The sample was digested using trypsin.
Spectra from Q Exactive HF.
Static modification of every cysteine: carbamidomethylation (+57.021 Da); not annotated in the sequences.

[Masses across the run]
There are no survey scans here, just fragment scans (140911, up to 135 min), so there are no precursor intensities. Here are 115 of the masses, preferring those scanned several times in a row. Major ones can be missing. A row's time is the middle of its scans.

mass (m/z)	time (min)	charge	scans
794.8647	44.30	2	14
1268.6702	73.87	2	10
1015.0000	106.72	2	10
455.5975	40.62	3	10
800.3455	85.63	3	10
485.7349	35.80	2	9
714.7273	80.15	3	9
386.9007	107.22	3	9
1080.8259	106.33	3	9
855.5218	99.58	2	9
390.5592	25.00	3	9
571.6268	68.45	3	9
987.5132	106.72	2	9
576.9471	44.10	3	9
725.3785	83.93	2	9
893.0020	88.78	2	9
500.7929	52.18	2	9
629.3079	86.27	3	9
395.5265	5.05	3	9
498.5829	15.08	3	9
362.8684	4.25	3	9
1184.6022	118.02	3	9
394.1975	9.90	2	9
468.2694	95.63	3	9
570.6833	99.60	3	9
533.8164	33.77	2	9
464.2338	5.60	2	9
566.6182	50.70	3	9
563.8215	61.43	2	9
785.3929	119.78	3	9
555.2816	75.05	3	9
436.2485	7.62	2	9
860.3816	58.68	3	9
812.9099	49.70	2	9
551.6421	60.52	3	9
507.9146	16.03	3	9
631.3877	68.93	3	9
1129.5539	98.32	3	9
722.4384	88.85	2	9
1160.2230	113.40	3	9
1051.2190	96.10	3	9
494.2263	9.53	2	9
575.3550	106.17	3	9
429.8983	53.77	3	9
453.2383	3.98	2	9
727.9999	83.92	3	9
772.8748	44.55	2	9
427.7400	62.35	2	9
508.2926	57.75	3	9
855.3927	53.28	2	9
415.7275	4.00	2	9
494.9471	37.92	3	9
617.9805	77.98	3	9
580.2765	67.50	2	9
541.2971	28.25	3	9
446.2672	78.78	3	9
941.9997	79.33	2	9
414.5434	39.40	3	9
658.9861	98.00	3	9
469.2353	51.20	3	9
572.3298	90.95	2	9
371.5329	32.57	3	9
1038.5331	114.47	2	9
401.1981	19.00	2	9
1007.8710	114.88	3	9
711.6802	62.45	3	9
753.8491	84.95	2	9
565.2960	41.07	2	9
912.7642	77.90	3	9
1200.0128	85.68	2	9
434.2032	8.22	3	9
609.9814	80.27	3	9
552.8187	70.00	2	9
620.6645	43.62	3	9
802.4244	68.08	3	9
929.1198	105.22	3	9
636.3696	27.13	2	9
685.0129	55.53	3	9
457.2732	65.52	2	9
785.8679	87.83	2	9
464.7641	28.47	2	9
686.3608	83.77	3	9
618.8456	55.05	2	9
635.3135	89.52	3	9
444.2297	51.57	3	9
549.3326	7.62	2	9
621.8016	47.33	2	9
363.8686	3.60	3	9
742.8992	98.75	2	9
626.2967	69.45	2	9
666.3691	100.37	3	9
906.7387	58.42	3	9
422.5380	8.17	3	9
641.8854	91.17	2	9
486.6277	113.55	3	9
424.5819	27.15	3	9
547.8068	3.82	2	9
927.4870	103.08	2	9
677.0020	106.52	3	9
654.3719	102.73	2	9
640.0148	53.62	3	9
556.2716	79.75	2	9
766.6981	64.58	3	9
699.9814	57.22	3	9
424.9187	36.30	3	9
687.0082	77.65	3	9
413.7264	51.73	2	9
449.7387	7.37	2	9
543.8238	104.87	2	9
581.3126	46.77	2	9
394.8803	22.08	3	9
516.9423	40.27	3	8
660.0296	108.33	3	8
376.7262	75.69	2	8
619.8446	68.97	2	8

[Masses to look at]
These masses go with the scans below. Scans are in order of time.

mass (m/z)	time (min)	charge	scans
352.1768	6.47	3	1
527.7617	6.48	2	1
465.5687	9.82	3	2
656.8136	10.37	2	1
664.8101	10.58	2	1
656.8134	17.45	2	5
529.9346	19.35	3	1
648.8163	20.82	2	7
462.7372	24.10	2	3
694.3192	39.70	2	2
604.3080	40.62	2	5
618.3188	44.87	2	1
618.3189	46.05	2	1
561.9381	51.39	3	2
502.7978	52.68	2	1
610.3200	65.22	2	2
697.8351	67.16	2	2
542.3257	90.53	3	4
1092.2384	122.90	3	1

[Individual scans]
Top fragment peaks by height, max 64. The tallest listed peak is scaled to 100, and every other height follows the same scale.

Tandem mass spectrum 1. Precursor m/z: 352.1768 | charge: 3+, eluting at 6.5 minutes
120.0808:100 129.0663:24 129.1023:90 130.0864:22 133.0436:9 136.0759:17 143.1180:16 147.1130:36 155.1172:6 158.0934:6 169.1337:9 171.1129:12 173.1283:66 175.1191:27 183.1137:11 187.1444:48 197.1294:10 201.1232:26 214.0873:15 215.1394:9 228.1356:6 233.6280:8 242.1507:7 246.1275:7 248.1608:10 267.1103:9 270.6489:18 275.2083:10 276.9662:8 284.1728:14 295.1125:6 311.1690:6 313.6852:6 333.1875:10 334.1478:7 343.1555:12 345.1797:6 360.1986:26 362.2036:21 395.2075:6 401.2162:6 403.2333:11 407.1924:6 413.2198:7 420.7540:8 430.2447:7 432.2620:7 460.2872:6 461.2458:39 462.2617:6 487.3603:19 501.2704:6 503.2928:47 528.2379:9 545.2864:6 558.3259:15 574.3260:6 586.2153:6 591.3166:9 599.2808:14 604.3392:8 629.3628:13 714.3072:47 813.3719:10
Peak annotations: 147.1130 is y1+; 284.1728 is y2+; 413.2198 is y3+; 528.2379 is y4+; 599.2808 is y5+; 714.3072 is y6+; 813.3719 is y7+; 407.1924 is y7++; 171.1129 is b2+; 242.1507 is b3+; 129.1023 is y1-H2O+; 130.0864 is y1-NH3+; 395.2075 is y3-H2O+; 143.1180 is a2+
Peptide call: LGAVDADEHK (prob. 99%)

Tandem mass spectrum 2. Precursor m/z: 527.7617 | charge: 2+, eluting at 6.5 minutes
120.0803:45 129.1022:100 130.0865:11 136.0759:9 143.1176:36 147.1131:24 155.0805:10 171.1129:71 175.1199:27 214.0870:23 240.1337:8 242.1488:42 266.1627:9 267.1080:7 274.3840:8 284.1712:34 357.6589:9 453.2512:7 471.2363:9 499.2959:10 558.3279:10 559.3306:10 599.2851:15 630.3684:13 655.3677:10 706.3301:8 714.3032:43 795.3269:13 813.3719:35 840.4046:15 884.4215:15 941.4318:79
Same neutral mass as scan 1, in a different charge state and at about the same time. Recurring here: scan 1's b2+, b3+, y1+, y2+, y5+, y6+ and y7+.
Peak annotations: 147.1131 is y1+; 284.1712 is y2+; 599.2851 is y5+; 714.3032 is y6+; 357.6589 is y6++; 813.3719 is y7+; 884.4215 is y8+; 941.4318 is y9+; 171.1129 is b2+; 242.1488 is b3+; 129.1022 is y1-H2O+; 130.0865 is y1-NH3+; 266.1627 is y2-H2O+; 143.1176 is a2+; 267.1080 is internal EH
Peptide call: LGAVDADEHK (prob. 99%)

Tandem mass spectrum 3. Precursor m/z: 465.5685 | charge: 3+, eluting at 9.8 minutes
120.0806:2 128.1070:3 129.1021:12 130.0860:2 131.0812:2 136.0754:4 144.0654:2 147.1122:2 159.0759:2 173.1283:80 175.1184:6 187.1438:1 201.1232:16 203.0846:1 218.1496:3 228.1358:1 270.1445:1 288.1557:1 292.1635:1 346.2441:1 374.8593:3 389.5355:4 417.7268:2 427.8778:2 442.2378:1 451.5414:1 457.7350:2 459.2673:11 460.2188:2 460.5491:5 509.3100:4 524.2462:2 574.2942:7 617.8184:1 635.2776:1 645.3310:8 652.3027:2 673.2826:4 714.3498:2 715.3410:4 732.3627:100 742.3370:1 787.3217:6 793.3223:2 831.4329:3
Peak annotations: 147.1122 is y1+; 218.1496 is y2+; 346.2441 is y3+; 509.3100 is y4+; 144.0654 is b1+; 673.2826 is b5+; 787.3217 is b6+; 129.1021 is y1-H2O+; 130.0860 is y1-NH3+; 201.1232 is y2-NH3+; 136.0754 is immonium Y
Peptide call: [Acetyl]-TEREDNVYKAK (prob. 90%)

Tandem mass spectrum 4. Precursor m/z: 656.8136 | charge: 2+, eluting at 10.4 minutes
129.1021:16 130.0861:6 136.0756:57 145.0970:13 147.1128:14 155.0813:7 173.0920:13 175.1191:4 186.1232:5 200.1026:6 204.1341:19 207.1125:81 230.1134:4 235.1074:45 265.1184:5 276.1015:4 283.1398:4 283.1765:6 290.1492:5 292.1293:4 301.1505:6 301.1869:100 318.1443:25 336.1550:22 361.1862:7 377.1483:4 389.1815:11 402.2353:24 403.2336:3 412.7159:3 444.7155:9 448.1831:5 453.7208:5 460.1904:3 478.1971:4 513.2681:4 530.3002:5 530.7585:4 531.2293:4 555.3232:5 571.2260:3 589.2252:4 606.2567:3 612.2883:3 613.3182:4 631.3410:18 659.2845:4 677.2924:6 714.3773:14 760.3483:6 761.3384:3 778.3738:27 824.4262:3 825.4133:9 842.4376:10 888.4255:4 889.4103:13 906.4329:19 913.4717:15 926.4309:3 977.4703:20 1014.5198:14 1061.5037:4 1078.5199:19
Peak annotations: 147.1128 is y1+; 204.1341 is y2+; 301.1869 is y3+; 402.2353 is y4+; 631.3410 is y6+; 778.3738 is y7+; 906.4329 is y8+; 453.7208 is y8++; 977.4703 is y9+; 1078.5199 is y10+; 235.1074 is b2+; 336.1550 is b3+; 129.1021 is y1-H2O+; 130.0861 is y1-NH3+; 186.1232 is y2-H2O+; 283.1765 is y3-H2O+; 513.2681 is y5-NH3+; 714.3773 is y7-CH4SO+; 842.4376 is y8-CH4SO+; 888.4255 is y8-H2O+; 889.4103 is y8-NH3+; 444.7155 is y8-H2O++; 913.4717 is y9-CH4SO+; 1014.5198 is y10-CH4SO+; 530.7585 is y10-H2O++; 612.2883 is y11-H2O++; 318.1443 is b3-H2O+; 389.1815 is b4-H2O+; 207.1125 is a2+; 145.0970 is internal TA-CO; 155.0813 is internal PG; 173.0920 is internal TA; 200.1026 is internal AQ; 230.1134 is internal TQ; 265.1184 is internal YT; 276.1015 is internal QM[Oxidation]; 283.1398 is internal TAQ-H2O; 301.1505 is internal TAQ; 377.1483 is internal QM[Oxidation]T; 448.1831 is internal TAQM[Oxidation]; 478.1971 is internal M[Oxidation]TQT; 136.0756 is immonium Y
Peptide call: AYTAQM[Oxidation]TQTPGK (prob. 99%)

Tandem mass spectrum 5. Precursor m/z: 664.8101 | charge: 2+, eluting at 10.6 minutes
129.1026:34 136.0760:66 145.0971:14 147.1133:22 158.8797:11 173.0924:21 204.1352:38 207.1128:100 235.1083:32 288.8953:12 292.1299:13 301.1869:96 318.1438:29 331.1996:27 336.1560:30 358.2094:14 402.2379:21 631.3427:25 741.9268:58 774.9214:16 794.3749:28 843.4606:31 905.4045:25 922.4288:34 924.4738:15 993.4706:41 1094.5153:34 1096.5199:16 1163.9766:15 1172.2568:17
Relative to scan 4, the neutral mass is about 15.99 Da heavier. Recurring here: scan 4's b2+, b3+, y1+, y2+, y3+, y4+ and y6+. Moved by the same mass: scan 4's y7+ to 794.3749, y8+ to 922.4288, y9+ to 993.4706, y10+ to 1094.5153.
Peak annotations: 147.1133 is y1+; 204.1352 is y2+; 301.1869 is y3+; 402.2379 is y4+; 631.3427 is y6+; 794.3749 is y7+; 922.4288 is y8+; 993.4706 is y9+; 1094.5153 is y10+; 235.1083 is b2+; 336.1560 is b3+; 129.1026 is y1-H2O+; 905.4045 is y8-NH3+; 318.1438 is b3-H2O+; 207.1128 is a2+; 145.0971 is internal TA-CO; 173.0924 is internal TA; 136.0760 is immonium Y
Peptide call: AYTAQM[Dioxidation]TQTPGK (prob. 90%)

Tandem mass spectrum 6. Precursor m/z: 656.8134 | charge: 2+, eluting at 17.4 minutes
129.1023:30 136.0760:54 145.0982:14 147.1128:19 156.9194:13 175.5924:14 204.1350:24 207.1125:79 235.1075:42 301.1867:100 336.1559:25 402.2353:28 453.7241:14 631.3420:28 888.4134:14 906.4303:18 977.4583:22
Same precursor as scan 4, but 7 min later. The peaks in common include scan 4's b3+, y1+, y2+, y3+, y4+, y6+, y8+ and y8++.
Peak annotations: 147.1128 is y1+; 204.1350 is y2+; 301.1867 is y3+; 402.2353 is y4+; 631.3420 is y6+; 906.4303 is y8+; 453.7241 is y8++; 235.1075 is b2+; 336.1559 is b3+; 129.1023 is y1-H2O+; 207.1125 is a2+; 136.0760 is immonium Y
Peptide call: AYTAQM[Oxidation]TQTPGK (prob. 99%)

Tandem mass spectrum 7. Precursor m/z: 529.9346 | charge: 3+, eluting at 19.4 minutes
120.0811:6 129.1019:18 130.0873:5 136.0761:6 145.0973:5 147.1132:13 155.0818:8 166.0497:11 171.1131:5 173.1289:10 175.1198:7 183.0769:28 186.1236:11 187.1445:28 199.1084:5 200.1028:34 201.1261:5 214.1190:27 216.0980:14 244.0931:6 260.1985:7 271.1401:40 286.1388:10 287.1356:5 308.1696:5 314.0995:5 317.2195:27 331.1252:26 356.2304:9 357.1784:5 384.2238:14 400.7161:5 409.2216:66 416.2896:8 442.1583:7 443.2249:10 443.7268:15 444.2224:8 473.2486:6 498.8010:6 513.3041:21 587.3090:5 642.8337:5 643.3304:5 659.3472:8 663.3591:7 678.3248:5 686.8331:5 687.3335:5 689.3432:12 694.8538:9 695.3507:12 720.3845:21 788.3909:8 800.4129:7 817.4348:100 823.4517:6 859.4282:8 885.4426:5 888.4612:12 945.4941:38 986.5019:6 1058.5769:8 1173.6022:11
Peak annotations: 147.1132 is y1+; 663.3591 is y5+; 720.3845 is y6+; 817.4348 is y7+; 409.2216 is y7++; 888.4612 is y8+; 945.4941 is y9+; 473.2486 is y9++; 1058.5769 is y10+; 1173.6022 is y11+; 587.3090 is y11++; 694.8538 is y13++; 200.1028 is b2+; 287.1356 is b3+; 129.1019 is y1-H2O+; 130.0873 is y1-NH3+; 800.4129 is y7-NH3+; 183.0769 is b2-NH3+; 155.0818 is internal PG; 171.1131 is internal LG; 216.0980 is internal QS; 244.0931 is internal QD; 286.1388 is internal DLG; 331.1252 is internal SQD; 357.1784 is internal QDL; 695.3507 is y13++ 13C
Peptide call: AQSQDLGAPGSCLRK (prob. 99%)

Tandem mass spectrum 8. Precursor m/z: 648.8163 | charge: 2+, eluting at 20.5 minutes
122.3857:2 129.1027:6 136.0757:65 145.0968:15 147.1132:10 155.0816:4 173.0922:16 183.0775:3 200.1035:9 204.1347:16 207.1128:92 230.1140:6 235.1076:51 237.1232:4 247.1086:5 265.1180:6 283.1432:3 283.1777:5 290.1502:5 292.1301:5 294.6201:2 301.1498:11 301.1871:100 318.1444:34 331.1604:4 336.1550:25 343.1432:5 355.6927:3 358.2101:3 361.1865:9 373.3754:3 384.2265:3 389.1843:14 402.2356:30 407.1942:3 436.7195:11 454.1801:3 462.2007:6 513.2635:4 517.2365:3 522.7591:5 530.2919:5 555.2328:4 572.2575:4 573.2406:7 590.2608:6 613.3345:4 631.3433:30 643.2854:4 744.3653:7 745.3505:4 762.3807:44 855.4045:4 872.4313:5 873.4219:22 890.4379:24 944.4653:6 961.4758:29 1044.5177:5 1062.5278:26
Compared with scan 6, the neutral mass is about 15.99 Da lighter. The peaks in common include that scan's b2+, b3+, y1+, y2+, y3+, y4+ and y6+. Shifted by that mass: scan 6's y8+ to 890.4379.
Peak annotations: 147.1132 is y1+; 204.1347 is y2+; 301.1871 is y3+; 402.2356 is y4+; 530.2919 is y5+; 631.3433 is y6+; 762.3807 is y7+; 890.4379 is y8+; 961.4758 is y9+; 1062.5278 is y10+; 235.1076 is b2+; 336.1550 is b3+; 407.1942 is b4+; 129.1027 is y1-H2O+; 283.1777 is y3-H2O+; 384.2265 is y4-H2O+; 513.2635 is y5-NH3+; 613.3345 is y6-H2O+; 744.3653 is y7-H2O+; 745.3505 is y7-NH3+; 872.4313 is y8-H2O+; 873.4219 is y8-NH3+; 436.7195 is y8-H2O++; 1044.5177 is y10-H2O+; 522.7591 is y10-H2O++; 318.1444 is b3-H2O+; 389.1843 is b4-H2O+; 517.2365 is b5-H2O+; 207.1128 is a2+; 145.0968 is internal TA-CO; 155.0816 is internal PG; 173.0922 is internal TA; 200.1035 is internal AQ; 230.1140 is internal TQ; 237.1232 is internal YT-CO; 247.1086 is internal YT-H2O; 265.1180 is internal YT; 301.1498 is internal TAQ; 331.1604 is internal TQT; 462.2007 is internal MTQT; 136.0757 is immonium Y
Peptide call: AYTAQMTQTPGK (prob. 99%)

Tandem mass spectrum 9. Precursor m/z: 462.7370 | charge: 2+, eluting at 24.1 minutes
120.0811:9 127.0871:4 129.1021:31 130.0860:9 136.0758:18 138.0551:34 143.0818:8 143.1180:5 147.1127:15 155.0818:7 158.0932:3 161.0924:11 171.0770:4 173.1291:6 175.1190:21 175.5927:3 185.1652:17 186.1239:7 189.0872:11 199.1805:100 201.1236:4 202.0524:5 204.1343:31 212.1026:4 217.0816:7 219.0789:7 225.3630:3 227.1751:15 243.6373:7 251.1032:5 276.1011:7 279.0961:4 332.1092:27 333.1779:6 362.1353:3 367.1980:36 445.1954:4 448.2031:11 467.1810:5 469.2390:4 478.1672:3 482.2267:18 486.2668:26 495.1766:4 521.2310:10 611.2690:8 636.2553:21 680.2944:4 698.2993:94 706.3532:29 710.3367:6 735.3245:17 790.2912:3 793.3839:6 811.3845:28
Peak annotations: 147.1127 is y1+; 204.1343 is y2+; 367.1980 is y3+; 482.2267 is y4+; 611.2690 is y5+; 698.2993 is y6+; 811.3845 is y7+; 227.1751 is b2+; 129.1021 is y1-H2O+; 130.0860 is y1-NH3+; 186.1239 is y2-H2O+; 680.2944 is y6-H2O+; 199.1805 is a2+; 173.1291 is internal LS-CO; 189.0872 is internal SE-CO; 201.1236 is internal LS; 217.0816 is internal SE; 251.1032 is internal DY-CO; 279.0961 is internal DY; 332.1092 is internal SED; 445.1954 is internal LSED; 136.0758 is immonium Y
Peptide call: LLSEDYGK (prob. 99%)

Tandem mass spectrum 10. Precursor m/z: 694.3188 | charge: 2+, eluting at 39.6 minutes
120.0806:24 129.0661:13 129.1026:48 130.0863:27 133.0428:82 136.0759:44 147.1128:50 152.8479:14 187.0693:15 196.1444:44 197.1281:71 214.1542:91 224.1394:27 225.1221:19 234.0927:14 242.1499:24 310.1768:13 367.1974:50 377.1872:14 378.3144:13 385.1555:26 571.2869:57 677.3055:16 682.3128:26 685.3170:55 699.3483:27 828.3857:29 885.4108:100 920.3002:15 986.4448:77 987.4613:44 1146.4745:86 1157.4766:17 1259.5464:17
Peak annotations: 147.1128 is y1+; 310.1768 is y2+; 367.1974 is y3+; 571.2869 is y5+; 699.3483 is y6+; 828.3857 is y7+; 885.4108 is y8+; 242.1499 is b2+; 129.1026 is y1-H2O+; 130.0863 is y1-NH3+; 682.3128 is y6-NH3+; 224.1394 is b2-H2O+; 225.1221 is b2-NH3+; 385.1555 is b3-NH3+; 214.1542 is a2+; 685.3170 is precursor-H2O++; 187.0693 is internal GE; 120.0806 is immonium F; 133.0428 is immonium C(cam); 136.0759 is immonium Y
Peptide call: QLCTGEQGFGYK (prob. 99%)

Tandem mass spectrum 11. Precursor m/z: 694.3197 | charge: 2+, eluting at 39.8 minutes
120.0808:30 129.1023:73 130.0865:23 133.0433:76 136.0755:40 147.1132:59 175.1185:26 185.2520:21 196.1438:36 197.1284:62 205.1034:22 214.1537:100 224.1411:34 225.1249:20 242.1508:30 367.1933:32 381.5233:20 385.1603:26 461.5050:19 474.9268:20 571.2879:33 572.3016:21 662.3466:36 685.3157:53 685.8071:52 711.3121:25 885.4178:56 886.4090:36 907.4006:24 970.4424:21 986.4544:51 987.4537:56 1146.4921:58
The same precursor as scan 10 and at about the same time. Recurring here: that scan's b2+, y1+, y3+, y5+ and y8+.
Peak annotations: 147.1132 is y1+; 367.1933 is y3+; 571.2879 is y5+; 885.4178 is y8+; 986.4544 is y9+; 1146.4921 is y10+; 242.1508 is b2+; 129.1023 is y1-H2O+; 130.0865 is y1-NH3+; 224.1411 is b2-H2O+; 225.1249 is b2-NH3+; 385.1603 is b3-NH3+; 214.1537 is a2+; 685.3157 is precursor-H2O++; 685.8071 is precursor-NH3++; 120.0808 is immonium F; 133.0433 is immonium C(cam); 136.0755 is immonium Y; 987.4537 is y9+ 13C
Peptide call: QLCTGEQGFGYK (prob. 99%)

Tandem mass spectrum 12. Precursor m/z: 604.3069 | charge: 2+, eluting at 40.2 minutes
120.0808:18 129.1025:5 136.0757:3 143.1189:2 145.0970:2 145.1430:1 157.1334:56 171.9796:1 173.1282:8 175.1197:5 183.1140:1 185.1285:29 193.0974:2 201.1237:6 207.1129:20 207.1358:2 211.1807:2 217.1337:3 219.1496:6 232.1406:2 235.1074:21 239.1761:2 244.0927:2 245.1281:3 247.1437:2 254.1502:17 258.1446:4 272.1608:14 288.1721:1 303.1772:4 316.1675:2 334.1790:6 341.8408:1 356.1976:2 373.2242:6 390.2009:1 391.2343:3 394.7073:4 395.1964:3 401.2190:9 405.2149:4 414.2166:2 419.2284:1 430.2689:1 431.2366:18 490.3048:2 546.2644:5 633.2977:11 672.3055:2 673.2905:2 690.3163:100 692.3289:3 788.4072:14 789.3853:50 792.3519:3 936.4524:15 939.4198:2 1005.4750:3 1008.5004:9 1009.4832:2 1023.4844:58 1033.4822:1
Peak annotations: 175.1197 is y1+; 232.1406 is y2+; 303.1772 is y3+; 431.2366 is y4+; 546.2644 is y5+; 633.2977 is y6+; 690.3163 is y7+; 789.3853 is y8+; 395.1964 is y8++; 936.4524 is y9+; 1023.4844 is y10+; 185.1285 is b2+; 272.1608 is b3+; 419.2284 is b4+; 672.3055 is y7-H2O+; 673.2905 is y7-NH3+; 1005.4750 is y10-H2O+; 254.1502 is b3-H2O+; 401.2190 is b4-H2O+; 157.1334 is a2+; 391.2343 is a4+; 173.1282 is internal IS-CO; 183.1140 is internal IS-H2O; 201.1237 is internal IS; 207.1129 is internal SF-CO; 219.1496 is internal FV-CO; 235.1074 is internal SF; 244.0927 is internal DQ; 247.1437 is internal FV; 316.1675 is internal SFV-H2O; 334.1790 is internal SFV; 120.0808 is immonium F
Peptide call: AISFVGSDQAGR (prob. 99%)

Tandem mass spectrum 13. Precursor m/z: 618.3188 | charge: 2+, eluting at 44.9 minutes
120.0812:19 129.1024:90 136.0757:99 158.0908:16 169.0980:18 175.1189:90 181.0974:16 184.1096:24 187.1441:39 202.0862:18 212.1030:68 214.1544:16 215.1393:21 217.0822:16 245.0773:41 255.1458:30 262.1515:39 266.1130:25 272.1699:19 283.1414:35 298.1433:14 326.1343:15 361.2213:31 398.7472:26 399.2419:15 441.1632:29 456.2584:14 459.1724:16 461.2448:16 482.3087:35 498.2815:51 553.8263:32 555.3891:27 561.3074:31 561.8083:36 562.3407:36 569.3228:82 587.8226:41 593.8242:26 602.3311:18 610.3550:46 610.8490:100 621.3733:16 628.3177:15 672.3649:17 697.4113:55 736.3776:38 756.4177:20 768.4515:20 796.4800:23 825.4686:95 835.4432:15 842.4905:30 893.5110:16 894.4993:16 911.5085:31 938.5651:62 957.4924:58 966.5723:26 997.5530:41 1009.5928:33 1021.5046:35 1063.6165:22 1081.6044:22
Peak annotations: 175.1189 is y1+; 262.1515 is y2+; 361.2213 is y3+; 736.3776 is y6+; 835.4432 is y7+; 1021.5046 is y9+; 215.1393 is b2+; 158.0908 is y1-NH3+; 187.1441 is a2+
Peptide call: LTGEVM[Oxidation]DIVSR (prob. 90%)

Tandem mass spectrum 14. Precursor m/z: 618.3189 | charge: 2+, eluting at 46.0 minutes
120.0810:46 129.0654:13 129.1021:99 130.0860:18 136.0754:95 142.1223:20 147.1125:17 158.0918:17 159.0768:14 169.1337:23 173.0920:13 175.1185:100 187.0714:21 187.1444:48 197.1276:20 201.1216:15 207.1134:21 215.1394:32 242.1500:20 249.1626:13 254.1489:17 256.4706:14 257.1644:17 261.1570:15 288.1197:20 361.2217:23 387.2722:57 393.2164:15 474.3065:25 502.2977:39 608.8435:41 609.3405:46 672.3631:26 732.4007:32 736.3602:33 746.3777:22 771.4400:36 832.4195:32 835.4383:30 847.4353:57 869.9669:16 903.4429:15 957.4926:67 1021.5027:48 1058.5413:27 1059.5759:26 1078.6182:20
Same precursor as scan 13. The peaks in common include scan 13's b2+, y1+, y3+, y6+, y7+ and y9+.
Peak annotations: 175.1185 is y1+; 361.2217 is y3+; 474.3065 is y4+; 736.3602 is y6+; 835.4383 is y7+; 1021.5027 is y9+; 215.1394 is b2+; 158.0918 is y1-NH3+; 771.4400 is y7-CH4SO+; 197.1276 is b2-H2O+; 254.1489 is b3-H2O+; 187.1444 is a2+; 288.1197 is internal TGE
Peptide call: LTGEVM[Oxidation]DIVSR (prob. 99%)

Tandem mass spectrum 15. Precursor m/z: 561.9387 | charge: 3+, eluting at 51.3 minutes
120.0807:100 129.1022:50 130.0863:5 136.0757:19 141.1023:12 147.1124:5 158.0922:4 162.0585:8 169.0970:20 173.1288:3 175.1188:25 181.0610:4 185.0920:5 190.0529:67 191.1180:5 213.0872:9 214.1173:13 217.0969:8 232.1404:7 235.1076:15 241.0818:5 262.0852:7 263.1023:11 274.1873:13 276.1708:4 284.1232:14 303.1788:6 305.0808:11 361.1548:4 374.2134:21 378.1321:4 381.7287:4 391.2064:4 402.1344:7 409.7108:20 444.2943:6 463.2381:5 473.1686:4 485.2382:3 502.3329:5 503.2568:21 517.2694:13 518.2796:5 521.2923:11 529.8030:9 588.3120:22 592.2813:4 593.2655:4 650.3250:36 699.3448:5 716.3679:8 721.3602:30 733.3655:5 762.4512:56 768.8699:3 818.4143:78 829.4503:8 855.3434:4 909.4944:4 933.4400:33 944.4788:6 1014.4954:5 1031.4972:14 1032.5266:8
Peak annotations: 175.1188 is y1+; 274.1873 is y2+; 517.2694 is y4+; 588.3120 is y5+; 716.3679 is y6+; 829.4503 is y7+; 944.4788 is y8+; 1031.4972 is y9+; 768.8699 is y13++; 263.1023 is b2+; 378.1321 is b3+; 855.3434 is b7+; 158.0922 is y1-NH3+; 699.3448 is y6-NH3+; 1014.4954 is y9-NH3+; 235.1076 is a2+; 120.0807 is immonium F
Peptide call: FDDFKSDLQANEVR (prob. 99%)

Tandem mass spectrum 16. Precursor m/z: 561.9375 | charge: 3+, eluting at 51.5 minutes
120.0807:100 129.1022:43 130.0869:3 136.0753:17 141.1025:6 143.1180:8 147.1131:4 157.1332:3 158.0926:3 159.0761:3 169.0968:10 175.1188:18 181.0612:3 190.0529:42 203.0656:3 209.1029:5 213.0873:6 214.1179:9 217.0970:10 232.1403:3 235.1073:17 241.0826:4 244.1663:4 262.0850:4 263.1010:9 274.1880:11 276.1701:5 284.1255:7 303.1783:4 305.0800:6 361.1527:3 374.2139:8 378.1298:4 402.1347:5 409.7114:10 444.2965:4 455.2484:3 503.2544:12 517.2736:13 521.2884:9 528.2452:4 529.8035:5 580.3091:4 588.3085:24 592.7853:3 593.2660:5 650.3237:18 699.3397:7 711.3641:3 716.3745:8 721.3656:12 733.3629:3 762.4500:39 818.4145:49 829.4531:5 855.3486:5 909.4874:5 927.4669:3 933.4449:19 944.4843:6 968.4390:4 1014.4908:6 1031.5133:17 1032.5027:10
The same precursor as scan 15 and at about the same time. Recurring here: that scan's y1+, y2+, y4+, y5+, y6+, y7+, y8+ and y9+.
Peak annotations: 175.1188 is y1+; 274.1880 is y2+; 517.2736 is y4+; 588.3085 is y5+; 716.3745 is y6+; 829.4531 is y7+; 944.4843 is y8+; 1031.5133 is y9+; 580.3091 is y10++; 711.3641 is y12++; 263.1010 is b2+; 378.1298 is b3+; 855.3486 is b7+; 968.4390 is b8+; 158.0926 is y1-NH3+; 699.3397 is y6-NH3+; 927.4669 is y8-NH3+; 1014.4908 is y9-NH3+; 235.1073 is a2+; 120.0807 is immonium F
Peptide call: FDDFKSDLQANEVR (prob. 99%)

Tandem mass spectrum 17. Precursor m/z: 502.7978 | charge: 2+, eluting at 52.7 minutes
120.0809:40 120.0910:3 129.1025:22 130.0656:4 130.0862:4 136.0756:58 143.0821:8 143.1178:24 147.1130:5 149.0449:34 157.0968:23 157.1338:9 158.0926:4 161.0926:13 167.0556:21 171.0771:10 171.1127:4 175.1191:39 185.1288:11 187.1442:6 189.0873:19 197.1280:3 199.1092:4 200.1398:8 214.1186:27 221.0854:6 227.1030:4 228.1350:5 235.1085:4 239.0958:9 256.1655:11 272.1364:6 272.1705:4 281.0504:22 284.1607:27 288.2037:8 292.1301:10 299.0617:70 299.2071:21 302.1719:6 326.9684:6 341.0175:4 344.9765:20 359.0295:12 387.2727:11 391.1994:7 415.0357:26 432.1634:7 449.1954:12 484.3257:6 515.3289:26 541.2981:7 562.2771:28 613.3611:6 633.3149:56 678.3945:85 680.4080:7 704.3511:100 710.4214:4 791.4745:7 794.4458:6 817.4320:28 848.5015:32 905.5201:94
Peak annotations: 175.1191 is y1+; 288.2037 is y2+; 387.2727 is y3+; 515.3289 is y4+; 678.3945 is y5+; 791.4745 is y6+; 848.5015 is y7+; 905.5201 is y8+; 157.0968 is b2+; 214.1186 is b3+; 158.0926 is y1-NH3+; 129.1025 is a2+; 228.1350 is internal GGI; 391.1994 is internal YQV; 136.0756 is immonium Y
Peptide call: VGGIYQVIR (prob. 99%)

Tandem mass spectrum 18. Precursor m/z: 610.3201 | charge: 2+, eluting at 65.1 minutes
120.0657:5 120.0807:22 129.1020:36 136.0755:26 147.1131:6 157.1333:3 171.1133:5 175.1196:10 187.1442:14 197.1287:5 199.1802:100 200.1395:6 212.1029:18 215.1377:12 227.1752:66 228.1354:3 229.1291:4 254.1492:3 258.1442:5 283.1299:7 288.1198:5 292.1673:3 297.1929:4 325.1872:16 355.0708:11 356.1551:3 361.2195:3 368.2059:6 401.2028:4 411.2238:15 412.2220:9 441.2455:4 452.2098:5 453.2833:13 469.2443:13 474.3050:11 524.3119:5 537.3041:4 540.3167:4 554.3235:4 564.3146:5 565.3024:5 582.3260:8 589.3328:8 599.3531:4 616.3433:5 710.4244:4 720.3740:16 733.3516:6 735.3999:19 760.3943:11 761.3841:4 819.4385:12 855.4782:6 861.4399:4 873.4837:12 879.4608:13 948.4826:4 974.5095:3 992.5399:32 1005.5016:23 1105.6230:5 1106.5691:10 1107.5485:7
Compared with scan 13, the neutral mass is about 16.00 Da lighter. Shared peaks include scan 13's b2+, y1+ and y3+. Shifted by that mass: that scan's y6+ to 720.3740, y7+ to 819.4385, y9+ to 1005.5016.
Peak annotations: 175.1196 is y1+; 361.2195 is y3+; 474.3050 is y4+; 589.3328 is y5+; 720.3740 is y6+; 819.4385 is y7+; 948.4826 is y8+; 1005.5016 is y9+; 1106.5691 is y10+; 215.1377 is b2+; 401.2028 is b4+; 197.1287 is b2-H2O+; 254.1492 is b3-H2O+; 187.1442 is a2+
Peptide call: LTGEVMDIVSR (prob. 99%)

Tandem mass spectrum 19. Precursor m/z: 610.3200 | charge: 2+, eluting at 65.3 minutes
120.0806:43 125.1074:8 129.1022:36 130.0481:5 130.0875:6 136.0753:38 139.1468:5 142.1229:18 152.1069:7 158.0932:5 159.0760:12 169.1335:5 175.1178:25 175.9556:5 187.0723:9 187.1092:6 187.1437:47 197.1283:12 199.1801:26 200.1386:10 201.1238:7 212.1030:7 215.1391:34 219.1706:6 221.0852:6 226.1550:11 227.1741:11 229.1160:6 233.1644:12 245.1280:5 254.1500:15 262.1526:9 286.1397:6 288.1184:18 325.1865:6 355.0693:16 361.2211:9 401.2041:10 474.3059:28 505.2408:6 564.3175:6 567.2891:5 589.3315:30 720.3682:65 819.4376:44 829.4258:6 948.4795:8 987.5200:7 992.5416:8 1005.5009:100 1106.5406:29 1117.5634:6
Same precursor as scan 18 and at about the same time. Shared peaks include scan 18's y1+, y3+, y4+, y5+, y6+, y7+, y8+ and y9+.
Peak annotations: 175.1178 is y1+; 262.1526 is y2+; 361.2211 is y3+; 474.3059 is y4+; 589.3315 is y5+; 720.3682 is y6+; 819.4376 is y7+; 948.4795 is y8+; 1005.5009 is y9+; 1106.5406 is y10+; 215.1391 is b2+; 401.2041 is b4+; 158.0932 is y1-NH3+; 245.1280 is y2-NH3+; 197.1283 is b2-H2O+; 254.1500 is b3-H2O+; 187.1437 is a2+; 159.0760 is internal TG; 187.0723 is internal GE; 187.1092 is internal VS; 201.1238 is internal EV-CO; 229.1160 is internal EV; 286.1397 is internal GEV; 288.1184 is internal TGE
Peptide call: LTGEVMDIVSR (prob. 99%)

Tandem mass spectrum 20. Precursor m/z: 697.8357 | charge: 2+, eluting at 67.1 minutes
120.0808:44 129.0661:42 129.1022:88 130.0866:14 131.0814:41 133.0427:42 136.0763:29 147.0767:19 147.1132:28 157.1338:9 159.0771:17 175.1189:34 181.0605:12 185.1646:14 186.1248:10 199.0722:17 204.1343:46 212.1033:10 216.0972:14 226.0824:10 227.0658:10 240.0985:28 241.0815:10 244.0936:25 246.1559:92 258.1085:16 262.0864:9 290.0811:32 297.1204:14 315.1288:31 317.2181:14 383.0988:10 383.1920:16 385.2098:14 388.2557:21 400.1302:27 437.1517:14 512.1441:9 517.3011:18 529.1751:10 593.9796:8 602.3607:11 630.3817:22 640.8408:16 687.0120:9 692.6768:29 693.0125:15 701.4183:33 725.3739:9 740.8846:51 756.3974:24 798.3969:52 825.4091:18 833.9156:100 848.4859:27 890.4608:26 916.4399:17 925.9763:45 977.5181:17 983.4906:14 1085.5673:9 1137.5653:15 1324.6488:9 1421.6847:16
Peak annotations: 147.1132 is y1+; 204.1343 is y2+; 317.2181 is y3+; 388.2557 is y4+; 630.3817 is y6+; 701.4183 is y7+; 848.4859 is y8+; 1137.5653 is y10+; 258.1085 is b2+; 129.1022 is y1-H2O+; 130.0866 is y1-NH3+; 186.1248 is y2-H2O+; 240.0985 is b2-H2O+; 241.0815 is b2-NH3+; 400.1302 is b3-H2O+; 529.1751 is b4-H2O+; 385.2098 is internal AVE[Methyl]A; 437.1517 is internal CEF; 120.0808 is immonium F; 133.0427 is immonium C(cam)
Peptide call: EQCEFAVE[Methyl]AIGK (prob. 55%)

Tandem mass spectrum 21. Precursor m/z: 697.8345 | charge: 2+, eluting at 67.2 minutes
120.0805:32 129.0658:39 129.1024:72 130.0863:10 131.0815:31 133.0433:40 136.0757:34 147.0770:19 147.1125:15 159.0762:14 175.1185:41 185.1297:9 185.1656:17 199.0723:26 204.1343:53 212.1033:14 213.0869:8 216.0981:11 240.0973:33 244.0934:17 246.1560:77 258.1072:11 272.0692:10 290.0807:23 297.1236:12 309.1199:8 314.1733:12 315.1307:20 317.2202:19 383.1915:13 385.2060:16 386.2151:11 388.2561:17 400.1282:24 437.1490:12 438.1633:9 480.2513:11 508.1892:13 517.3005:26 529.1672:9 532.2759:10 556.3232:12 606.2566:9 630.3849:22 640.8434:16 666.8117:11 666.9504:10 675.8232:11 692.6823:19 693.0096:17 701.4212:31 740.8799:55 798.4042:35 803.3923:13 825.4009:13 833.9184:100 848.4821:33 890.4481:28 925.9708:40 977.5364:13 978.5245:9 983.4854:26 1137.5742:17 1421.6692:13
Peak annotations: 147.1125 is y1+; 204.1343 is y2+; 317.2202 is y3+; 388.2561 is y4+; 630.3849 is y6+; 701.4212 is y7+; 848.4821 is y8+; 977.5364 is y9+; 1137.5742 is y10+; 258.1072 is b2+; 129.1024 is y1-H2O+; 130.0863 is y1-NH3+; 240.0973 is b2-H2O+; 400.1282 is b3-H2O+; 529.1672 is b4-H2O+; 314.1733 is internal AVE[Methyl]; 385.2060 is internal AVE[Methyl]A; 437.1490 is internal CEF; 508.1892 is internal CEFA; 120.0805 is immonium F; 133.0433 is immonium C(cam)
Peptide call: EQCEFAVE[Methyl]AIGK (prob. 45%)

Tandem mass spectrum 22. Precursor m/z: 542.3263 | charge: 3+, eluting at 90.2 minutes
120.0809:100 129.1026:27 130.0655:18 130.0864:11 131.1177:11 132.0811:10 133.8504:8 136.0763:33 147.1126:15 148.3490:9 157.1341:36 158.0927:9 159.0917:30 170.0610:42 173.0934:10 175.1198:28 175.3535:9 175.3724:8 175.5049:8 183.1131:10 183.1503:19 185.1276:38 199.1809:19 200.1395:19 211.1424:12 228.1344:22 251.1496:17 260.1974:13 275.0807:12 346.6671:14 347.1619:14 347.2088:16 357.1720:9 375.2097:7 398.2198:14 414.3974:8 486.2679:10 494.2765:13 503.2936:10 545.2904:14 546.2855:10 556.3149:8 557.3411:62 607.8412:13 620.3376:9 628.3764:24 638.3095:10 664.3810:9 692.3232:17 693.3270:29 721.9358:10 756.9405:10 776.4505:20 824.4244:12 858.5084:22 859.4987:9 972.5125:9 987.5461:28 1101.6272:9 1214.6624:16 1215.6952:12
Peak annotations: 175.1198 is y1+; 503.2936 is y4+; 858.5084 is y7+; 987.5461 is y8+; 494.2765 is y8++; 1214.6624 is y10+; 607.8412 is y10++; 664.3810 is y11++; 185.1276 is b2+; 158.0927 is y1-NH3+; 486.2679 is y4-NH3+; 157.1341 is a2+
Peptide call: IALLNIELELKAER (prob. 99%)
Likely also present: LHFFM[Oxidation]PGFAPLTAR (3+), giving 251.1496 is b2+; 398.2198 is b3+; 545.2904 is b4+; 557.3411 is y5+; 628.3764 is y6+; 692.3232 is b5+

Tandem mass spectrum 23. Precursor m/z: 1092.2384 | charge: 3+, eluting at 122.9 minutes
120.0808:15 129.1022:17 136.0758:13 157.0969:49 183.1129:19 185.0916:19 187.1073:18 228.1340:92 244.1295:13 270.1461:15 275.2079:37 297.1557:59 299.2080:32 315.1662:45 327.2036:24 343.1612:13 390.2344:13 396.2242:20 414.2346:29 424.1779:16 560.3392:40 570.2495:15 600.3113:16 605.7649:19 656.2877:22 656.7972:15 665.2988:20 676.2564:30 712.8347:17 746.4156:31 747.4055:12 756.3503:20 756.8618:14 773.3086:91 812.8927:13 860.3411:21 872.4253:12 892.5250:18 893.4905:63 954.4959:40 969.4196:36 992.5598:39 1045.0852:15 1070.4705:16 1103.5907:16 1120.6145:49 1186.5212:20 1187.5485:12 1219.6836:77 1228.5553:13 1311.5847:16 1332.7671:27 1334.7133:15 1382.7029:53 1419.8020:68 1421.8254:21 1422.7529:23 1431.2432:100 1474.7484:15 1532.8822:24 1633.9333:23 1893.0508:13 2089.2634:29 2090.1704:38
Peak annotations: 275.2079 is y2+; 390.2344 is y3+; 560.3392 is y5+; 746.4156 is y6+; 893.4905 is y7+; 992.5598 is y8+; 1120.6145 is y9+; 1219.6836 is y10+; 1332.7671 is y11+; 1419.8020 is y12+; 1532.8822 is y13+; 1633.9333 is y14+; 1893.0508 is y17+; 1045.0852 is y19++; 1382.7029 is y26++; 1431.2432 is y27++; 1474.7484 is y28++; 157.0969 is b2+; 228.1340 is b3+; 327.2036 is b4+; 414.2346 is b5+; 187.1073 is y3-NH3++; 1103.5907 is y9-NH3+; 396.2242 is b5-H2O+; 129.1022 is a2+; 299.2080 is a4+; 185.0916 is internal SP; 244.1295 is internal DK; 315.1662 is internal GAVS; 120.0808 is immonium F
Peptide call: VGAVSPPGGDFSDPVTSATLSIVQVFWGLDKK (prob. 99%)

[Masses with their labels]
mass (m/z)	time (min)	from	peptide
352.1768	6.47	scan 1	LGAVDADEHK
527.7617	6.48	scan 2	LGAVDADEHK
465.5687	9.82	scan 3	[Acetyl]-TEREDNVYKAK
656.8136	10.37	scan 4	AYTAQM[Oxidation]TQTPGK
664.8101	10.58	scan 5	AYTAQM[Dioxidation]TQTPGK
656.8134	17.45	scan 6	AYTAQM[Oxidation]TQTPGK
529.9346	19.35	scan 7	AQSQDLGAPGSCLRK
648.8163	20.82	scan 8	AYTAQMTQTPGK
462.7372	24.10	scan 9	LLSEDYGK
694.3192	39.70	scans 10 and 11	QLCTGEQGFGYK
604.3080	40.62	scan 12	AISFVGSDQAGR
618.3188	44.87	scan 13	LTGEVM[Oxidation]DIVSR
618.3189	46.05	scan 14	LTGEVM[Oxidation]DIVSR
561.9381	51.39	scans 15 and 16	FDDFKSDLQANEVR
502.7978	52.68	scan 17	VGGIYQVIR
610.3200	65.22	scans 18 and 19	LTGEVMDIVSR
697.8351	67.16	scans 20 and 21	EQCEFAVE[Methyl]AIGK (uncertain)
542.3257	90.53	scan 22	IALLNIELELKAER
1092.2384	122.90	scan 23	VGAVSPPGGDFSDPVTSATLSIVQVFWGLDKK